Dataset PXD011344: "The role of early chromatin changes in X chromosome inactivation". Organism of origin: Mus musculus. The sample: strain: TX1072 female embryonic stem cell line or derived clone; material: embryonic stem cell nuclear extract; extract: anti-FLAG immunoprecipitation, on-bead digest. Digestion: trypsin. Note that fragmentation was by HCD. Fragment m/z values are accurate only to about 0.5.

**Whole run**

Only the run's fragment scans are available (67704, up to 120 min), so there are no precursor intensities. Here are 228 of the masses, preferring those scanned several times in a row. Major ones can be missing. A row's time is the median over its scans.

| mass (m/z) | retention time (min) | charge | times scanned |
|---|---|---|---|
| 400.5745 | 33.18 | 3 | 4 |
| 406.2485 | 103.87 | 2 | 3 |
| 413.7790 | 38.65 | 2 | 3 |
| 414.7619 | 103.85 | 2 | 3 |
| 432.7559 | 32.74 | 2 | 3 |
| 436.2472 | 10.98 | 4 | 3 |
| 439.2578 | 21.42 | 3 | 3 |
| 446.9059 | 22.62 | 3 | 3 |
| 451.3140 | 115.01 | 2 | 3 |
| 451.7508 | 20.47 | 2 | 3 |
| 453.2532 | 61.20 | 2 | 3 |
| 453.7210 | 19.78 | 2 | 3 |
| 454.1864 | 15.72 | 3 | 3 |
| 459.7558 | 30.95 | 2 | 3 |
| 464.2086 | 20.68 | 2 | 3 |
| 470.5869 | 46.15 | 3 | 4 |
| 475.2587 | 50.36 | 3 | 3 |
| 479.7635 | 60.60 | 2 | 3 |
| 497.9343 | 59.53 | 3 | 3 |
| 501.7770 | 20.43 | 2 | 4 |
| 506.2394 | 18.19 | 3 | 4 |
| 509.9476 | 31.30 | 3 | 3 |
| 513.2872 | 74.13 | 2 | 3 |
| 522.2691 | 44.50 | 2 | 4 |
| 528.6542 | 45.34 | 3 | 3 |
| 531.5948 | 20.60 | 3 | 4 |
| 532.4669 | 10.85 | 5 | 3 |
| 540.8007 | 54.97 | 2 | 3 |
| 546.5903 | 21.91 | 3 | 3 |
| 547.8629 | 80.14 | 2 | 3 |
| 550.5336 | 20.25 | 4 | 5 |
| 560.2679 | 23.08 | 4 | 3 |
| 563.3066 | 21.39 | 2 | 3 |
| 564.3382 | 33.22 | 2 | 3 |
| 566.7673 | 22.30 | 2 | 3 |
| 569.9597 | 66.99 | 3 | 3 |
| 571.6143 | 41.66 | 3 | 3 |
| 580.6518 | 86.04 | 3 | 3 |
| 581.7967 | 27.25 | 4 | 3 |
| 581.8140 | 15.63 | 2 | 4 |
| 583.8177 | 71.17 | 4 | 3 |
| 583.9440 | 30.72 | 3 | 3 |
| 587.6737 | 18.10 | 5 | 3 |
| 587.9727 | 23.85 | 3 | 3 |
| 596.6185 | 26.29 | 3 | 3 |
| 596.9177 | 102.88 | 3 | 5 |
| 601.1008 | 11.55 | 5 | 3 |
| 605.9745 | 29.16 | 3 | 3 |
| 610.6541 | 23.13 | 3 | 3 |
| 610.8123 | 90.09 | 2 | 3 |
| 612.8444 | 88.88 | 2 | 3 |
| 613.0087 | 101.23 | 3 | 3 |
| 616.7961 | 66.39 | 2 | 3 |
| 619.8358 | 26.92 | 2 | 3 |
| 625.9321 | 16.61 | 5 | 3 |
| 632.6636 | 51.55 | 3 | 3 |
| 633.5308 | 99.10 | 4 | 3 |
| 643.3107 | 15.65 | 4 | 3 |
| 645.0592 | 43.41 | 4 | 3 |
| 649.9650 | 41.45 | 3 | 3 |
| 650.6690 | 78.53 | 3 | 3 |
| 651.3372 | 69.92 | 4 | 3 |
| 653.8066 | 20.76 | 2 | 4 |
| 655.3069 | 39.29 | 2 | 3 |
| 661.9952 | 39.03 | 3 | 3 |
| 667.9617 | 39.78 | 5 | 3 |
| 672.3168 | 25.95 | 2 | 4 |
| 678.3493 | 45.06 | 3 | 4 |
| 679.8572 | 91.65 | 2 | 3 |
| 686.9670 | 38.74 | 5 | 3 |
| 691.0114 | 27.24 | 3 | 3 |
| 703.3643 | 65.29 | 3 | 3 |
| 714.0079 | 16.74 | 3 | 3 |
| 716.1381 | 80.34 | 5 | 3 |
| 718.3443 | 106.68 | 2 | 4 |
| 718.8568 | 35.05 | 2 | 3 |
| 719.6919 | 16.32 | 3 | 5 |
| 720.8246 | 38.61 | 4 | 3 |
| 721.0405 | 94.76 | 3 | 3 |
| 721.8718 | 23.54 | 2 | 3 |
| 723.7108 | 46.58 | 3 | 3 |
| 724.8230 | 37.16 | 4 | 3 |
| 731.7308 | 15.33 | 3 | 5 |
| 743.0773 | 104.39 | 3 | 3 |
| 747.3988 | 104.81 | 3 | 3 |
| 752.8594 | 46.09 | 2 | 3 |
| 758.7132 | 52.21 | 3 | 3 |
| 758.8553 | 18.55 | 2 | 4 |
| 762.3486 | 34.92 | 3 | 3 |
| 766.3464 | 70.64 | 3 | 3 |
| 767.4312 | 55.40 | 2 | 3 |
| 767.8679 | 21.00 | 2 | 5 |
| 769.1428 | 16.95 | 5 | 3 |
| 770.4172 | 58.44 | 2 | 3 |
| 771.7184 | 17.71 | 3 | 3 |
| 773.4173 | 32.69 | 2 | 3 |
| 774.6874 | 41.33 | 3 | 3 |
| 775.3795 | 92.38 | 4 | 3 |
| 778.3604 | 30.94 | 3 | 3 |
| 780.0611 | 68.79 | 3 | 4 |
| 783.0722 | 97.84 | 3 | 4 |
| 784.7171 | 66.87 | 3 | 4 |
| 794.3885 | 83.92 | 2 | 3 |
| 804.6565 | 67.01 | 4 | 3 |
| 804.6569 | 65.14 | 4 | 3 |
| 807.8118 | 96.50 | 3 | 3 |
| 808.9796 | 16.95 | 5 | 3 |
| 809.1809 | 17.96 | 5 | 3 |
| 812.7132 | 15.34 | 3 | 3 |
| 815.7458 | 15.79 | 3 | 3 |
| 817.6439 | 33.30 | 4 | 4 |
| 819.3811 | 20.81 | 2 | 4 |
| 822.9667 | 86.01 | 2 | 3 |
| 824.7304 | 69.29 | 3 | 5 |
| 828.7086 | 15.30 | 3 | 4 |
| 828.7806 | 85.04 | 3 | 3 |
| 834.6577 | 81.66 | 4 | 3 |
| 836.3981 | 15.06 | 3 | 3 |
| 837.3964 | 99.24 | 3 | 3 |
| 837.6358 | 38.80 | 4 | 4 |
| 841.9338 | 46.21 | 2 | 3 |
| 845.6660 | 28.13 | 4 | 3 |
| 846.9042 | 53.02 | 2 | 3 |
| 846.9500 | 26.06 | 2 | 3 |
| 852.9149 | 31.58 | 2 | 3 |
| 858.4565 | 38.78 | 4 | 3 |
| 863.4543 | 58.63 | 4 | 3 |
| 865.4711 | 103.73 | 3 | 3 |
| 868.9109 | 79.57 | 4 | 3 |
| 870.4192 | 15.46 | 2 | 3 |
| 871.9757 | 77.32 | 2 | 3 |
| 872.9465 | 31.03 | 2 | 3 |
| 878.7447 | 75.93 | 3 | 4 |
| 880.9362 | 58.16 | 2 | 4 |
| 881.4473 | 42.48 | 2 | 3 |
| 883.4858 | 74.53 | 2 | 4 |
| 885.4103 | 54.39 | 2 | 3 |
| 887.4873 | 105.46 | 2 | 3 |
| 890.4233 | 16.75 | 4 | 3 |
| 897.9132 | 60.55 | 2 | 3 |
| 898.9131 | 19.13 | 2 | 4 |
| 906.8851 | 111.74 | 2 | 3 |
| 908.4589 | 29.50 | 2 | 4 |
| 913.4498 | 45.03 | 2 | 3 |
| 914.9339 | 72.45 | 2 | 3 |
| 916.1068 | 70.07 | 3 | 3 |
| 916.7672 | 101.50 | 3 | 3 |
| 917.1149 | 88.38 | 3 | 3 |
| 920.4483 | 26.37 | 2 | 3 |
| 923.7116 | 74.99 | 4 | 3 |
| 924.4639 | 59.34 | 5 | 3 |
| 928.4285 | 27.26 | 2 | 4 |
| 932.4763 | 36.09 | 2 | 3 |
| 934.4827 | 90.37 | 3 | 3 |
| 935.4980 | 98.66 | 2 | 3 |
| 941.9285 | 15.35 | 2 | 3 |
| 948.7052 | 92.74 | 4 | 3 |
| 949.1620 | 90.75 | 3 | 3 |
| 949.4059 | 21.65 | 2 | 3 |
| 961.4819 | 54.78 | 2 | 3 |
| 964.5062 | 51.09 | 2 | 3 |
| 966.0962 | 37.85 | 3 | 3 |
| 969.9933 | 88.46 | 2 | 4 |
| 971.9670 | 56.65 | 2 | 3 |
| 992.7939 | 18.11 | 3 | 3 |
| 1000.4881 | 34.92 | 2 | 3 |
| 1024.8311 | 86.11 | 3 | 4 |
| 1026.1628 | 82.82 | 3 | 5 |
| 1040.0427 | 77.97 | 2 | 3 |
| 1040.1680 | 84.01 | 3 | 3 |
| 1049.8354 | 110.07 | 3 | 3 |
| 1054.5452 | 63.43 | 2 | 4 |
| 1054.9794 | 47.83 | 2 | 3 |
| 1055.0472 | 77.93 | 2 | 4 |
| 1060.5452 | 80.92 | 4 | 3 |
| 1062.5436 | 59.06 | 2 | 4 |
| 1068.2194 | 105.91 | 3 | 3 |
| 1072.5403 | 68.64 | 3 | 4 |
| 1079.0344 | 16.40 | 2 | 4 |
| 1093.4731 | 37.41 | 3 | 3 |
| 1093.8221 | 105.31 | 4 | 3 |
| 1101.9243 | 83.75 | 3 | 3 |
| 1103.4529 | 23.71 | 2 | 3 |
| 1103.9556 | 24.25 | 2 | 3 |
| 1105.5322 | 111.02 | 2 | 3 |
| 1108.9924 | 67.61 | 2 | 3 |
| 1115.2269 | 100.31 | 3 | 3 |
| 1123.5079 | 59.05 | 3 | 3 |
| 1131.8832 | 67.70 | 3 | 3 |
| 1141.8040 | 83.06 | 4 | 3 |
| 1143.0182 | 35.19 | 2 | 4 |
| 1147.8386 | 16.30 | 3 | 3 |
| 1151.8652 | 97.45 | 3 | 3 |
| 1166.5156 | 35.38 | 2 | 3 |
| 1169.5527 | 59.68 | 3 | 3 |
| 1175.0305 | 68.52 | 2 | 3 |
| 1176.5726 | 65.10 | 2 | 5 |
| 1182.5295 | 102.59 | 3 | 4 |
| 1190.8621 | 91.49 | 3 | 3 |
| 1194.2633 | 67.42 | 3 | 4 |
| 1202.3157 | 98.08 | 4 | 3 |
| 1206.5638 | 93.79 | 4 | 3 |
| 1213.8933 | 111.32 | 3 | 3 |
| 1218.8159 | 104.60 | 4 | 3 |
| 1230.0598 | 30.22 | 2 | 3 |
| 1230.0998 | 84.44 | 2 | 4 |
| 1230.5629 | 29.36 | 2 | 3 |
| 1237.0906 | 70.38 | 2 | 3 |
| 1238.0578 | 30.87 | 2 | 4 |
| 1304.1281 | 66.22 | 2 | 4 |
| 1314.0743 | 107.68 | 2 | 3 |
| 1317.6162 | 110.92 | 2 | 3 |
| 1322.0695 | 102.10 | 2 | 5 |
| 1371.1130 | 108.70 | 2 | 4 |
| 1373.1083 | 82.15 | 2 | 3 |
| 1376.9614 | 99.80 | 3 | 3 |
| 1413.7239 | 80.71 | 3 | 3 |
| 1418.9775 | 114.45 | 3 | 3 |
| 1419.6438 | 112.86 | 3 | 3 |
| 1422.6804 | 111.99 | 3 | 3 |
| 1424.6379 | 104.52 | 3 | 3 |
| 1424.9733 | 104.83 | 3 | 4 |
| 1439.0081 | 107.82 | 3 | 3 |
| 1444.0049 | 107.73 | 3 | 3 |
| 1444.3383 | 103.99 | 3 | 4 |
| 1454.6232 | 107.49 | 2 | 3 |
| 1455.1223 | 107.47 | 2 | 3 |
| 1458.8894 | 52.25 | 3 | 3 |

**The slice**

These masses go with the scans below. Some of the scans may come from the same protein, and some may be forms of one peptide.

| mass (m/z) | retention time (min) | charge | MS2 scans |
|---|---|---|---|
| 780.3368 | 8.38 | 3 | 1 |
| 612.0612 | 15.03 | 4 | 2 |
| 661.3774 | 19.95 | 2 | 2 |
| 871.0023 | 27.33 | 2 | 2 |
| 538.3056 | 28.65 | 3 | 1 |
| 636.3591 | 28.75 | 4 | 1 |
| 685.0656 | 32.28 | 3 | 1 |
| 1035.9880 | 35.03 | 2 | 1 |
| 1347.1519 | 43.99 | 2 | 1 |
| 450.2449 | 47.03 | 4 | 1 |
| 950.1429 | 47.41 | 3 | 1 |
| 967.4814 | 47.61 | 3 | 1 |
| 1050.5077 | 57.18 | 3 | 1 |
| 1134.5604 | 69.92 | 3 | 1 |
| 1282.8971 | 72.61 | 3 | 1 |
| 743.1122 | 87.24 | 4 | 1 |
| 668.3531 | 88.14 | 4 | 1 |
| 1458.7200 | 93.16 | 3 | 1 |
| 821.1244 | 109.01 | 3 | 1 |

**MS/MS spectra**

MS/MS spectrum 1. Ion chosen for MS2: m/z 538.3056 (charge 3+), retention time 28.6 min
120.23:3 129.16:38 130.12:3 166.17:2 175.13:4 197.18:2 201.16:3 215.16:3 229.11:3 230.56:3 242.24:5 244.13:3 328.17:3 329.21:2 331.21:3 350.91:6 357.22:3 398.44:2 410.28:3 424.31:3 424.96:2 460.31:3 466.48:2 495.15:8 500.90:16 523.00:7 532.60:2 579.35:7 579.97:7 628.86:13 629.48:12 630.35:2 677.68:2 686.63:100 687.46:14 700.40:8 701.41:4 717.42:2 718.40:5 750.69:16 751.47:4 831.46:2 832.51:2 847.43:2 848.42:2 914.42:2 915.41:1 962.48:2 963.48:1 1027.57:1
Proposed peptide: LKDVLLQVEDERR (confident, 99%)
From: Myosin-9 (Myh9, Q8VDD5)
Peak labels:
686.63,y11^2+
500.90,y12^3+
750.69,y12^2+
628.86,y10^2+
579.35,y9^2+
523.00,y8^2+
242.24,b2
175.13,y1
460.31,y3
357.22,b3
331.21,y2
466.48,y7^2+
532.60,p-H2O^3+
166.17,y2^2+

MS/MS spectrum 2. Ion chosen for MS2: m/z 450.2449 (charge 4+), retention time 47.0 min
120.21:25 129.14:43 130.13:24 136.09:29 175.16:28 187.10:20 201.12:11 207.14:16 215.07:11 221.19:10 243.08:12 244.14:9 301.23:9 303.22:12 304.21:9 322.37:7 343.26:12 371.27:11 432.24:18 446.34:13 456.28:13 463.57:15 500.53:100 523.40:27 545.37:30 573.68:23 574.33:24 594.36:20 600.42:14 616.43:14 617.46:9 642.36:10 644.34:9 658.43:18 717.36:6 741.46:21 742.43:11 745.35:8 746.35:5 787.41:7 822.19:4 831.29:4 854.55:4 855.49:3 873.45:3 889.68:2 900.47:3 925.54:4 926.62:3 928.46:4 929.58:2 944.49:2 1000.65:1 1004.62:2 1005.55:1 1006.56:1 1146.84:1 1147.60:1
Proposed peptide: (ac)-SGRLWCKAIFAGYKR (confident, 99%)
From: Large ribosomal subunit protein eL33 (Rpl35a, O55142)
Peak labels:
136.09,immonium Y
175.16,y1
523.40,y4
120.21,immonium F
741.46,y6
187.10,b2
594.36,y5
463.57,y8^2+
456.28,b4
303.22,y2
343.26,b3
742.43,y6 13C
371.27,y6^2+
642.36,b5
745.35,b6
717.36,a6
746.35,b6 13C
925.54,y8
854.55,y7
873.45,b7
926.62,y8 13C
944.49,b8

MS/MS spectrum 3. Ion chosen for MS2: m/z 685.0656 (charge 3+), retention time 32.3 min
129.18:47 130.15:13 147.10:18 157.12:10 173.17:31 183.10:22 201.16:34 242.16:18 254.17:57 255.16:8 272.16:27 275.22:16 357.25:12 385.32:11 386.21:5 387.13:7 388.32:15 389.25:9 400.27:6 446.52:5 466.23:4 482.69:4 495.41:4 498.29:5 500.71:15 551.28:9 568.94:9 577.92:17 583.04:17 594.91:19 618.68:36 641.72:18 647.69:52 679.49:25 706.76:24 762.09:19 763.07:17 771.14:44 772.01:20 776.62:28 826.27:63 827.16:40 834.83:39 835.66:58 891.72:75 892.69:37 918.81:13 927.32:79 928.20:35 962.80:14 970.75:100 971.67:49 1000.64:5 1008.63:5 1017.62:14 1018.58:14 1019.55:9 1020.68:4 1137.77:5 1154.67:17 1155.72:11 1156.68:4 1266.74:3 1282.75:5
Proposed peptide: LSALQEEKHQLFLQLKK (confident, 99%)
From: G protein pathway suppressor 2 (Gps2, Q921N8)
Peak labels:
970.75,y16^2+
927.32,y15^2+
891.72,y14^2+
254.17,b3-H2O
647.69,y16^3+
129.18,y1-H2O
771.14,y12^2+
834.83,y13^2+
618.68,y15^3+
201.16,b2
173.17,a2
776.62,y6
272.16,b3
679.49,p-H2O^3+
706.76,y11^2+
183.10,b2-H2O
762.09,y12-H2O^2+
594.91,y14^3+
147.10,y1
583.04,b10^2+
577.92,y9^2+
1154.67,y9
275.22,y2
388.32,y3
1017.62,y8
357.25,a4
1155.72,y9 13C
385.32,b4
1282.75,y10
1000.64,y8-NH3
498.29,y4-H2O
1137.77,y9-NH3
495.41,b5-H2O

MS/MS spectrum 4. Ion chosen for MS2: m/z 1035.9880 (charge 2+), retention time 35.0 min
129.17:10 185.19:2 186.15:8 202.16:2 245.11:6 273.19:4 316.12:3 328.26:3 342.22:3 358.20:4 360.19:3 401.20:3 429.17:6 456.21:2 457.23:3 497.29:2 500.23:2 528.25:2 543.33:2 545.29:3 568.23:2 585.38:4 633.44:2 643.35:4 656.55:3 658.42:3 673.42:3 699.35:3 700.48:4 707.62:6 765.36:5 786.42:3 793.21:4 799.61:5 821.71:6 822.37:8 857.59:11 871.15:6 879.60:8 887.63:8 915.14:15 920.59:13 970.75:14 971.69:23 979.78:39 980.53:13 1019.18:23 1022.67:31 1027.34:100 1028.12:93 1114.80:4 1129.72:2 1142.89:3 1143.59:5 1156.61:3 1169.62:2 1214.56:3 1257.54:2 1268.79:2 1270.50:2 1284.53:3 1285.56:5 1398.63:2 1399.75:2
Proposed peptide: no reliable match

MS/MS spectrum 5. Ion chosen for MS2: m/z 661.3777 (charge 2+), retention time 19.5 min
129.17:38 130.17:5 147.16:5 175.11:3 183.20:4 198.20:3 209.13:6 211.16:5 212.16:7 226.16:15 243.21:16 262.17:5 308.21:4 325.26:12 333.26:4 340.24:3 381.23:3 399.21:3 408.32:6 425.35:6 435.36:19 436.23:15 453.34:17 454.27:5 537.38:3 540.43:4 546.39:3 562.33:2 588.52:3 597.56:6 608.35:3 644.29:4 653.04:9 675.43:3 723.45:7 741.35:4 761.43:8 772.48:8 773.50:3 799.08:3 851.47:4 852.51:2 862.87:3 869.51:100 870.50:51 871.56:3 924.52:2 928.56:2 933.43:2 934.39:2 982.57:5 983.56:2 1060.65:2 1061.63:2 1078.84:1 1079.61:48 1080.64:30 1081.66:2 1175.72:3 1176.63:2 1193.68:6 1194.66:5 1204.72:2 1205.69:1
Proposed peptide: KNPLPPSVGVADK (confident, 99%)
From: SERPINE1 mRNA-binding protein 1 (Serbp1, Q9CY58)
Peak labels:
869.51,y9
870.50,y9 13C
1079.61,y11
129.17,y1-H2O
1080.64,y11 13C
435.36,b4-H2O or y9^2+
453.34,b4
243.21,b2
226.16,b2-NH3
772.48,y8
425.35,a4
1193.68,y12
597.56,y12^2+
1194.66,y12 13C
262.17,y2
147.16,y1
454.27,b4 13C
982.57,y10
540.43,y11^2+
851.47,y9-H2O
333.26,y3
675.43,y7
773.50,y8 13C
340.24,b3
1061.63,y11-H2O
983.56,y10 13C
1060.65,b11

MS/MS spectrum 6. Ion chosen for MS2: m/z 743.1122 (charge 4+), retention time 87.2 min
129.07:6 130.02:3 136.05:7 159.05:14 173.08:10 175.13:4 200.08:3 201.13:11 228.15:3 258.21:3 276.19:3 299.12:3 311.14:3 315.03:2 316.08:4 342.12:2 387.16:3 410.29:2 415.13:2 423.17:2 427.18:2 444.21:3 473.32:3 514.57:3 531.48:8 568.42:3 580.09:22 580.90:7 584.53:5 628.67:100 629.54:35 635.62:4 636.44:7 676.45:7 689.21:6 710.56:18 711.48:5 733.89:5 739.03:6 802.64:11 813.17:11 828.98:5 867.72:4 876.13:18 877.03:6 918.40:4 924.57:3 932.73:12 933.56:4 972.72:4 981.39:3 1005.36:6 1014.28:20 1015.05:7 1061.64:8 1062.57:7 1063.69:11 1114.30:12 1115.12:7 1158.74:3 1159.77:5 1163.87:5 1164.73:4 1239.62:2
Proposed peptide: AEWEQVTVYLFCDDHKLQQYALNR (confident, 99%)
From: Ribosomal biogenesis protein LAS1L (Las1l, A2BE28)
Peak labels:
1014.28,y16^2+
876.13,y14^2+
159.05,immonium W
1114.30,y18^2+
932.73,y15^2+ or b23^3+
813.17,y20-H2O^3+ or y20-NH3^3+
802.64,y13^2+
1063.69,y17^2+
201.13,b2
173.08,a2
136.05,immonium Y
636.44,y5
1163.87,y19^2+
175.13,y1
473.32,y4
387.16,b3

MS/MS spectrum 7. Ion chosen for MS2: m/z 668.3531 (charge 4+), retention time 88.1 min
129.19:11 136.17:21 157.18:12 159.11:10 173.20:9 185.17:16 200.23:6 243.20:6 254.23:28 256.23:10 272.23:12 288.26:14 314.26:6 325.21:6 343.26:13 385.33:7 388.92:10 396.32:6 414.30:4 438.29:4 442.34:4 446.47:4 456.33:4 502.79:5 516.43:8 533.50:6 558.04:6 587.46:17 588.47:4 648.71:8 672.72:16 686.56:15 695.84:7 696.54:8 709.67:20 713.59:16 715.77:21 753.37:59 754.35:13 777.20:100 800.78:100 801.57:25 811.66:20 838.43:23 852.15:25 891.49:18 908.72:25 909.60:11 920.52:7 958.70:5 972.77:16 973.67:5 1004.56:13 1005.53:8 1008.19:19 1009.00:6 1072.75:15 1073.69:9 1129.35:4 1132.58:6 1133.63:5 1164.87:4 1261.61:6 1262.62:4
Proposed peptide: ASIAALEAKIAQLEEQLDNETKER (confident, 99%)
From: Myosin-9 (Myh9, Q8VDD5)
Peak labels:
777.20,y20^3+
800.78,y21^3+
753.37,y19^3+
254.23,b3-H2O
908.72,y15^2+
852.15,y14^2+
838.43,y22^3+ or b9-NH3
715.77,y18^3+
1008.19,y17^2+
891.49,y7
672.72,y17^3+
972.77,y16^2+
1072.75,y18^2+
343.26,b4
1004.56,y8
272.23,b3
157.18,y1-H2O
159.11,b2
388.92,y6^2+
1005.53,y8 13C
516.43,y4-NH3
695.84,y11^2+
533.50,y4
1261.61,y10
325.21,b4-H2O
1132.58,y9
396.32,b5-H2O
502.79,y8^2+
1133.63,y9 13C
1129.35,y19^2+
1262.62,y10 13C
1164.87,y20^2+
446.47,y7^2+

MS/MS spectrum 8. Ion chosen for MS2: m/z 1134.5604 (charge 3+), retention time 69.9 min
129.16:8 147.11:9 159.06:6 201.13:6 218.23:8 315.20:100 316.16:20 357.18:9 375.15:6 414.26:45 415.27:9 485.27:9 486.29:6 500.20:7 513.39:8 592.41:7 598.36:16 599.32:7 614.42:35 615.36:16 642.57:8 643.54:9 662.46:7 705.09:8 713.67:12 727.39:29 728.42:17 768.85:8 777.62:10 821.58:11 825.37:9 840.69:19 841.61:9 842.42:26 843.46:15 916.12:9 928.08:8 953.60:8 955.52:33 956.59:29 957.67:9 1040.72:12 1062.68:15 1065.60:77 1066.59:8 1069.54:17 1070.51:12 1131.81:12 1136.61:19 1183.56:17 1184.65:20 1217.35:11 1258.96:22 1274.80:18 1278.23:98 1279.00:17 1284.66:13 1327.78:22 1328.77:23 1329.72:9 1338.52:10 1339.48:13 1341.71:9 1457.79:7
Proposed peptide: RAEQIEDINNTGTESASEEGDDSLLITVVPAK (confident, 99%)
From: Nexilin (Nexn, Q7TPW1)
Peak labels:
315.20,y3
414.26,y4
614.42,y6
955.52,b8
727.39,b6 or y7
842.42,b7
1327.78,y13
840.69,y8
1183.56,b10
1069.54,b9
615.36,y6 13C
598.36,b5
843.46,b7 13C
1284.66,b11
1040.72,y10
1070.51,b9 13C
1338.52,y26^2+ or b25^2+
147.11,y1
1341.71,b12
415.27,y4 13C
916.12,y18^2+
485.27,b4
841.61,y8 13C
825.37,b7-NH3
357.18,b3
218.23,y2
953.60,y9
513.39,y5
592.41,b10^2+
599.32,b5 13C
662.46,b12-H2O^2+
201.13,y2-NH3

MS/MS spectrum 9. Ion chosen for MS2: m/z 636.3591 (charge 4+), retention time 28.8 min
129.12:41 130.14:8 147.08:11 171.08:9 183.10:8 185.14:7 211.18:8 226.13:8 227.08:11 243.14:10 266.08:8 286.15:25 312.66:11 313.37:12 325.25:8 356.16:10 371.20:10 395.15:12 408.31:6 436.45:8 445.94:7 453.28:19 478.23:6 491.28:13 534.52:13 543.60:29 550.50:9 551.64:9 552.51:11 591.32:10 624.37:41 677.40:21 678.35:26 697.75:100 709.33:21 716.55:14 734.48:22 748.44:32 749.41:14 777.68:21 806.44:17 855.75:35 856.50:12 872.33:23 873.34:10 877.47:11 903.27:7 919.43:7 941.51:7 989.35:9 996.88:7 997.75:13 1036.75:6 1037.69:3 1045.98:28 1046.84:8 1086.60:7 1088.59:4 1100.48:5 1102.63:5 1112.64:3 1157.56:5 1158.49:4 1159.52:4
Relative to scan 5, this peptide measures about 1220.67 Da heavier. Recurring here: that scan's b2, b4 and y1.
Proposed peptide: KNPLPPSVGVADKKEETQPPVALK (confident, 99%)
From: SERPINE1 mRNA-binding protein 1 (Serbp1, Q9CY58)
Peak labels:
697.75,y20^3+
624.37,y6
129.12,y1-H2O
855.75,y16^2+
1045.98,y20^2+
734.48,b7 or y7-H2O
777.68,y14^2+
453.28,b4
716.55,b14^2+ or b7-H2O
312.66,y6^2+
227.08,b4^2+
147.08,y1
243.14,b2
550.50,b5
226.13,b2-NH3
996.88,y19^2+
445.94,b9^2+
478.23,b14^3+
1036.75,y20-H2O^2+
1157.56,b12-H2O
1158.49,b12-H2O 13C

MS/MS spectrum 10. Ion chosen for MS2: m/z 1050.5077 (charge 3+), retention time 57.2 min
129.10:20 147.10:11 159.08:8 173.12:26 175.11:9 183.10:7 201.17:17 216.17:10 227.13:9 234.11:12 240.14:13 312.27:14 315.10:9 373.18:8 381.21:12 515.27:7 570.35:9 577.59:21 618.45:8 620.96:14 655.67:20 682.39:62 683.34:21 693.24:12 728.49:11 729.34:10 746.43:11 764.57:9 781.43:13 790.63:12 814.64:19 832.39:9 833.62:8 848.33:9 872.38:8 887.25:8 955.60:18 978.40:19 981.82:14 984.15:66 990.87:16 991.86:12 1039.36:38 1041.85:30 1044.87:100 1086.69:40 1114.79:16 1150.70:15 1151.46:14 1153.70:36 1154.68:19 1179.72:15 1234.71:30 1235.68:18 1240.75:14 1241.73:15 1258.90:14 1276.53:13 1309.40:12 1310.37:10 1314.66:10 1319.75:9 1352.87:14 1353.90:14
Proposed peptide: SISGTSTSEKPNSMDTANTSPFKVPGFFSK (confident, 99%)
From: RAS protein activator like 2 (Rasal2, E9PW37)
Peak labels:
1044.87,p-H2O^3+
984.15,y28^3+
682.39,y6
1086.69,y20^2+
1153.70,y10
1234.71,b24^2+
173.12,a2 or b4^2+
683.34,y6 13C
577.59,y10^2+
129.10,y1-H2O
814.64,y15^2+
978.40,b10
1154.68,y10 13C
955.60,b19^2+
201.17,b2
1150.70,y21^2+
620.96,y11^2+
1352.87,y25^2+
1240.75,y11
1258.90,y23^2+
1276.53,b13
781.43,y7
790.63,b23^3+
1309.40,y24^2+
234.11,y2
381.21,y3
728.49,y13^2+
147.10,y1
216.17,y2-H2O
848.33,b17^2+
832.39,b9-H2O
872.38,y16^2+
183.10,b2-H2O
515.27,b6-H2O

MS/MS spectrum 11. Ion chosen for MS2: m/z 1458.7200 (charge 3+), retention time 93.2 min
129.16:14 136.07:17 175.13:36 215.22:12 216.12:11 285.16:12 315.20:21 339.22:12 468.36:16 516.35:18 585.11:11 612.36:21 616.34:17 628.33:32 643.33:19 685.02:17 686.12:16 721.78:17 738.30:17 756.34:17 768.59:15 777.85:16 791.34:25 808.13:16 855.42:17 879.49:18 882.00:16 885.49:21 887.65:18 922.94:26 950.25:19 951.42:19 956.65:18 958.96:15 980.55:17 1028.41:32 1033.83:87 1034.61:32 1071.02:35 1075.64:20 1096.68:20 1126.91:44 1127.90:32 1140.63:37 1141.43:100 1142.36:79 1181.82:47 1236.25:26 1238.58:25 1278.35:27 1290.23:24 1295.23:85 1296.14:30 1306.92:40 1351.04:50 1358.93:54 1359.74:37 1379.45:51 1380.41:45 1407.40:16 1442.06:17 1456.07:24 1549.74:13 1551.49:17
Proposed peptide: no confident match

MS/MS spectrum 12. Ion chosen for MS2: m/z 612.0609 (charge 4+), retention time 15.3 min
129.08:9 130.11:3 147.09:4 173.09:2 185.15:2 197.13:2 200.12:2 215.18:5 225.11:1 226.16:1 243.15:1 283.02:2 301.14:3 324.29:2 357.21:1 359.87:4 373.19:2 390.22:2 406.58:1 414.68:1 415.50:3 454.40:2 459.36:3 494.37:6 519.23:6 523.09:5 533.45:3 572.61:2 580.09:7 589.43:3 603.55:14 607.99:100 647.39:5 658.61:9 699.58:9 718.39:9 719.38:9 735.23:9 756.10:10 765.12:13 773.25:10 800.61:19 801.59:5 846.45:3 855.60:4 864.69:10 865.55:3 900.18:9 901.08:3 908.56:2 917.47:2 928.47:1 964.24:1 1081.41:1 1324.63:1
Proposed peptide: ELDDTRASREEILAQAKENEK (confident, 99%)
From: Myosin-9 (Myh9, Q8VDD5)
Peak labels:
607.99,p-H2O^4+
800.61,b14^2+
765.12,b13^2+
756.10,b13-H2O^2+
864.69,b15^2+
658.61,y17^3+
129.08,y1-H2O
699.58,b12-H2O^2+
718.39,y6
900.18,b16^2+
735.23,y19^3+
519.23,y4
647.39,y5
215.18,a2
147.09,y1
359.87,y6^2+
855.60,b15-H2O^2+
459.36,y8^2+
846.45,y7
917.47,y8
390.22,y3
243.15,b2

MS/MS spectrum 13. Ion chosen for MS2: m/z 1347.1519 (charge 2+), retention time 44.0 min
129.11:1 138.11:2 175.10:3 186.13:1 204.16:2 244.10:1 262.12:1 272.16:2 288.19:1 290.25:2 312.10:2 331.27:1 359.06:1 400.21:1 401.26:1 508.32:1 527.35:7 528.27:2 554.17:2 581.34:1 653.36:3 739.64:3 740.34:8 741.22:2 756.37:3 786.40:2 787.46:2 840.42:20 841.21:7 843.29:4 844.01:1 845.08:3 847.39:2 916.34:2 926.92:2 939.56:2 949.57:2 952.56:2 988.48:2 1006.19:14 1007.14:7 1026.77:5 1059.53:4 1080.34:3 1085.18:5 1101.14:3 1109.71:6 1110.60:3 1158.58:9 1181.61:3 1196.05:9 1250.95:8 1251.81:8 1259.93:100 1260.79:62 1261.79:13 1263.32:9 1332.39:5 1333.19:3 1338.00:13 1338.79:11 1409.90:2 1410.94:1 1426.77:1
Proposed peptide: unknown

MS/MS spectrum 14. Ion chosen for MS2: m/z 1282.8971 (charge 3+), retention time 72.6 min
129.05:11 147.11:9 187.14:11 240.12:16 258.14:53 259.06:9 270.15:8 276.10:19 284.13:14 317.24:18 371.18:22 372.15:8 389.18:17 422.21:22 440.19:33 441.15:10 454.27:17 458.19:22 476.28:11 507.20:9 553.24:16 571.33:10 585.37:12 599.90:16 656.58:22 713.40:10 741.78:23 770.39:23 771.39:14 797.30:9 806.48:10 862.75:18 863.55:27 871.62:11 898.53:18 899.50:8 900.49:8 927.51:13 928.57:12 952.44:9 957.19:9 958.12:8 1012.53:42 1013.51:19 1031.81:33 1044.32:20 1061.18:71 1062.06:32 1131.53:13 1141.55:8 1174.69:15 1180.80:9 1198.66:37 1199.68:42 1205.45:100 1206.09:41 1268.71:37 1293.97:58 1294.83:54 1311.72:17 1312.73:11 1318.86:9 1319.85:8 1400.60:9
Proposed peptide: SSTLSLCCGGSNTNSSSSSSSGNMEGLLWNQGQMHGLK (confident, 99%)
From: Ribosomal biogenesis protein LAS1L (Las1l, A2BE28)
Peak labels:
258.14,b3-H2O
1012.53,y9
1198.66,y10
1268.71,b27^2+
770.39,y7
458.19,b5-H2O
656.58,y11^2+
371.18,b4-H2O
1044.32,y19^2+ or b23-H2O^2+
276.10,b3
1013.51,y9 13C
317.24,y3
898.53,y8
389.18,b4
454.27,y4
1311.72,y11
599.90,y10^2+
1174.69,y22^2+ or b25-H2O^2+
771.39,y7 13C
585.37,y5
129.05,y1-H2O
1312.73,y11 13C
871.62,y15^2+
476.28,b5
571.33,b6-H2O
713.40,y6
957.19,y17^2+
147.11,y1
1318.86,y25^2+
372.15,b4-H2O 13C
899.50,y8 13C

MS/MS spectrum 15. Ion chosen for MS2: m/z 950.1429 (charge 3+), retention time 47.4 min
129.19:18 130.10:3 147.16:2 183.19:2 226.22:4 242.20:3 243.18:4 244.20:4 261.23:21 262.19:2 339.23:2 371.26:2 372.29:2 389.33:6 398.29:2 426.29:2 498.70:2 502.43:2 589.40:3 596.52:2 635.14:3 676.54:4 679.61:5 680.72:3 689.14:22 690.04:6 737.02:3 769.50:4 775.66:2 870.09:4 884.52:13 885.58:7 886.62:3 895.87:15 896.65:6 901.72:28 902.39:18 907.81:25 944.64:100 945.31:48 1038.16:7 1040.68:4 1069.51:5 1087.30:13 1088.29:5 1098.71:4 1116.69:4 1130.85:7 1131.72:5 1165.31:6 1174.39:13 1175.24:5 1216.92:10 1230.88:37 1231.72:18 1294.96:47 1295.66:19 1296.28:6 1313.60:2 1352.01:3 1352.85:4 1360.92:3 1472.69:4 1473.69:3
Proposed peptide: LQRELEDATETADAMNREVSSLKNK (confident, 99%)
From: Myosin-9 (Myh9, Q8VDD5)
Peak labels:
944.64,p-H2O^3+
1294.96,b23^2+
1230.88,b22^2+
901.72,b24^3+
689.14,y12^2+
261.23,y2
129.19,y1-H2O
895.87,b24-H2O^3+ or b24-NH3^3+
1087.30,b19^2+
884.52,b7
1174.39,b21^2+
1130.85,b20^2+
885.58,b7 13C
389.33,y3
679.61,b12^2+
676.54,y6
769.50,b6
243.18,y2-H2O
1040.68,y19^2+
1472.69,b13
242.20,b2
1352.01,b24^2+
1473.69,b13 13C
589.40,y5
502.43,y4
372.29,y3-NH3
398.29,b3
371.26,y3-H2O
147.16,y1
775.66,y7

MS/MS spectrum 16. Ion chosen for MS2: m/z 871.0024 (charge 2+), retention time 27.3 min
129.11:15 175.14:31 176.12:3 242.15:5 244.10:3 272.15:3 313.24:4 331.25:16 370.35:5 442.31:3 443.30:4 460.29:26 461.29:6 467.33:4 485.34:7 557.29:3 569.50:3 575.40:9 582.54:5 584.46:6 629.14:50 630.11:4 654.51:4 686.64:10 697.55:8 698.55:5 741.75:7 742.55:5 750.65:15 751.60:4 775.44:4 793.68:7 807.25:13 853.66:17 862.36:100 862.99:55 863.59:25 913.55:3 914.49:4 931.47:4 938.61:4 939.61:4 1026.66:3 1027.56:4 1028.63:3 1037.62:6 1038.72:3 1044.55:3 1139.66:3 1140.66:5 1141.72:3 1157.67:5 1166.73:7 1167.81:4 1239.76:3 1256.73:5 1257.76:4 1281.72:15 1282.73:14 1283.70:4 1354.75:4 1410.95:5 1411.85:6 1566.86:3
Relative to scan 1, this peptide measures about 128.10 Da heavier. The peaks in common include scan 1's y1, y2, y3, y10^2+, y11^2+ and y12^2+. Shifted by that mass: scan 1's b2 to 370.35 (b3 here), b3 to 485.34 (b4 here).
Proposed peptide: KLKDVLLQVEDERR (confident, 99%)
From: Myosin-9 (Myh9, Q8VDD5)
Peak labels:
862.36,p-H2O^2+
629.14,y10^2+
175.14,y1
460.29,y3
331.25,y2
1281.72,b11
750.65,y12^2+
1282.73,b11 13C
807.25,y13^2+
686.64,y11^2+
575.40,y4
697.55,b6
485.34,b4
1166.73,b10
793.68,b7-NH3
461.29,y3 13C
584.46,b5
1037.62,b9
1256.73,y10
370.35,b3
242.15,b2
1157.67,y9
1410.95,b12
1140.66,y9-NH3
1027.56,y8-NH3
443.30,y3-NH3
938.61,b8
1167.81,b10 13C
467.33,b4-H2O
1354.75,y11-NH3
914.49,y7-NH3
931.47,y7
1257.76,y10 13C
313.24,y2-H2O
1038.72,b9 13C
1044.55,y8
1566.86,b13
442.31,y3-H2O
1028.63,y8-NH3 13C
557.29,y4-H2O
1026.66,y8-H2O
1139.66,y9-H2O
1141.72,y9-NH3 13C
913.55,y7-H2O
1239.76,y10-NH3

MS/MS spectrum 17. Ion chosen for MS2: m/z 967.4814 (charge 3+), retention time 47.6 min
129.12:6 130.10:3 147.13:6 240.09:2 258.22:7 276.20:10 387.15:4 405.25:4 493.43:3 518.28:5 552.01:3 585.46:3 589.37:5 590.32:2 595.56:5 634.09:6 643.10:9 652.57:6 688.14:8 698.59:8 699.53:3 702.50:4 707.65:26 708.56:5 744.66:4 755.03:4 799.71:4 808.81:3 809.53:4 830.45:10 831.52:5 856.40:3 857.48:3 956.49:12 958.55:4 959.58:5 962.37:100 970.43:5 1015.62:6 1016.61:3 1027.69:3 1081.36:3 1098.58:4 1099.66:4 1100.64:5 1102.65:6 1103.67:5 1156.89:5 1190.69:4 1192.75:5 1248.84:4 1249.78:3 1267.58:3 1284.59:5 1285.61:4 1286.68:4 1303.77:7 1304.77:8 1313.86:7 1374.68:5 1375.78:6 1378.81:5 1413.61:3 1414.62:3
Proposed peptide: QAQQERDELADEIANSSGKGALALEEK (confident, 99%)
From: Myosin-9 (Myh9, Q8VDD5)
Peak labels:
707.65,b12^2+
276.20,y2
830.45,y8
643.10,b11^2+
688.14,y14^2+
258.22,y2-H2O
1303.77,y13
147.13,y1
129.12,y1-H2O
652.57,y13^2+
1015.62,y10
1102.65,y11
1374.68,y14
831.52,y8 13C
518.28,y4
589.37,y5
1284.59,b11
744.66,y15^2+
1285.61,b11 13C
405.25,y3
1098.58,b9
1248.84,b24^2+
702.50,y6
1016.61,y10 13C
1413.61,b12
1414.62,b12 13C
1267.58,b11-NH3
590.32,y5 13C

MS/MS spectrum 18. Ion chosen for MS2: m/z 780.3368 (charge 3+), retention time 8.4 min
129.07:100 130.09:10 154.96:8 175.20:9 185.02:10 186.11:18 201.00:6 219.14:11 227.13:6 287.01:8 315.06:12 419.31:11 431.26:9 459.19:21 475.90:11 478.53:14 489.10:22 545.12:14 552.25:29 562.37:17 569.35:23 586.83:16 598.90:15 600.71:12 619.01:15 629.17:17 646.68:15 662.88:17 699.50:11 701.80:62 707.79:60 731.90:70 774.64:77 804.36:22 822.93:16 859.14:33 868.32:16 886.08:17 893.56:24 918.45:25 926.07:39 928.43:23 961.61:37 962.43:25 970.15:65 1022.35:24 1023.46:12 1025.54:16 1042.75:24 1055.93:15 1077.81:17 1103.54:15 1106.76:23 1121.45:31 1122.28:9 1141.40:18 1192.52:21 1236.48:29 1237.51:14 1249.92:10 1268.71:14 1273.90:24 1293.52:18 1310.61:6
Proposed peptide: KGTGDCSDEEVDGKADGADAKAAE (confident, 99%)
From: Myosin-9 (Myh9, Q8VDD5)
Peak labels:
774.64,p-H2O^3+
707.79,b22^3+
926.07,b19^2+
961.61,b20^2+
1121.45,b11
552.25,y12^2+
1236.48,b12
918.45,y10
1022.35,b10
804.36,b16^2+
459.19,b5
186.11,b2
1293.52,b13
1077.81,y22^2+
562.37,b6
868.32,b18^2+
1025.54,b21^2+
619.01,b12^2+
1103.54,y12
1237.51,b12 13C
1023.46,b10 13C
219.14,y2
431.26,a5
1122.28,b11 13C
287.01,b3
201.00,y2-H2O

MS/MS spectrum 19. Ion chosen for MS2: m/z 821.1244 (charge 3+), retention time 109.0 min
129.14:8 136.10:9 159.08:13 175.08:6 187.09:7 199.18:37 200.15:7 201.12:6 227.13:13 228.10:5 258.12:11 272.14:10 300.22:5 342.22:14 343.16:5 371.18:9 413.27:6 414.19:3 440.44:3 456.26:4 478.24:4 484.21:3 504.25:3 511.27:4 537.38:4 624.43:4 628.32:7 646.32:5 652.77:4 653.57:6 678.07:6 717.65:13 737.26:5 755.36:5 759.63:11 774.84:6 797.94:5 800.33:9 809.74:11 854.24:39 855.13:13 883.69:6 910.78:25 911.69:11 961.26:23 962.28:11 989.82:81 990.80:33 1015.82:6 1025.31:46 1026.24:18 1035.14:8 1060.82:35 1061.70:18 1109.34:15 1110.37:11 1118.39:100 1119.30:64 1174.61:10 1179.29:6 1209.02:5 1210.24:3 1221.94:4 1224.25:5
Proposed peptide: LIDAAGTLGTDELRLLYGMALVR (confident, 99%)
From: Ribosomal biogenesis protein LAS1L (Las1l, A2BE28)
Peak labels:
1118.39,y21^2+
989.82,y18^2+
1025.31,y19^2+
854.24,y15^2+
199.18,a2
1060.82,y20^2+
910.78,y16^2+
961.26,y17^2+
1109.34,y21-H2O^2+
342.22,b3
227.13,b2
717.65,y12^2+
809.74,y7
1174.61,y22^2+ or y10-NH3
136.10,immonium Y
628.32,y6-H2O
175.08,y1
774.84,y13^2+
413.27,b4
646.32,y6
755.36,b8
456.26,a5
624.43,b7-H2O
652.77,y11^2+
484.21,b5

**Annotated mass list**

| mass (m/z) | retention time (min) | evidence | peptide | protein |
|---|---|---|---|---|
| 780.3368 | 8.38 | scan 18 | KGTGDCSDEEVDGKADGADAKAAE | Myh9 |
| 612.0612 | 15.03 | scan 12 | ELDDTRASREEILAQAKENEK | Myh9 |
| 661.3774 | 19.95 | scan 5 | KNPLPPSVGVADK | Serbp1 |
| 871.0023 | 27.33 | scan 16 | KLKDVLLQVEDERR | Myh9 |
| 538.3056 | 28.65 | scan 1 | LKDVLLQVEDERR | Myh9 |
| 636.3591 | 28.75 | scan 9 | KNPLPPSVGVADKKEETQPPVALK | Serbp1 |
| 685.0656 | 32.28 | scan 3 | LSALQEEKHQLFLQLKK | Gps2 |
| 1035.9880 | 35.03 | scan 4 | unlabelled | - |
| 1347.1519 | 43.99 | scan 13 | unlabelled | - |
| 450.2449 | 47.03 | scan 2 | (ac)-SGRLWCKAIFAGYKR | Rpl35a |
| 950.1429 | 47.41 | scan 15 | LQRELEDATETADAMNREVSSLKNK | Myh9 |
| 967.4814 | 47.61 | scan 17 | QAQQERDELADEIANSSGKGALALEEK | Myh9 |
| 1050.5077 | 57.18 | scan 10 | SISGTSTSEKPNSMDTANTSPFKVPGFFSK | Rasal2 |
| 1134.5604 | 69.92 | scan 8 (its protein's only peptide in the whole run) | RAEQIEDINNTGTESASEEGDDSLLITVVPAK | Nexn (rests on one peptide) |
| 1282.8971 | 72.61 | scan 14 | SSTLSLCCGGSNTNSSSSSSSGNMEGLLWNQGQMHGLK | Las1l |
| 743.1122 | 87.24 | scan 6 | AEWEQVTVYLFCDDHKLQQYALNR | Las1l |
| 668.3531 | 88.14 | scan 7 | ASIAALEAKIAQLEEQLDNETKER | Myh9 |
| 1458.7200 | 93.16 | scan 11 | unlabelled | - |
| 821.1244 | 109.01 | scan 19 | LIDAAGTLGTDELRLLYGMALVR | Las1l |

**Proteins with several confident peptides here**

- Scans 1, 7, 12, 15, 16, 17 and 18: 7 peptides of Myosin-9 (Myh9, Q8VDD5). These scans cover residues 1653-1673, 1698-1724, 1807-1830, 1843-1856, 1896-1920 and 1937-1960 of its 1960 residues.
- Scans 5 and 9: 2 peptides of SERPINE1 mRNA-binding protein 1 (Serbp1, Q9CY58). These scans cover residues 79-102 of its 407 residues.
- Scans 6, 14 and 19: 3 peptides of Ribosomal biogenesis protein LAS1L (Las1l, A2BE28). These scans cover residues 34-57, 84-106 and 733-770 of its 776 residues.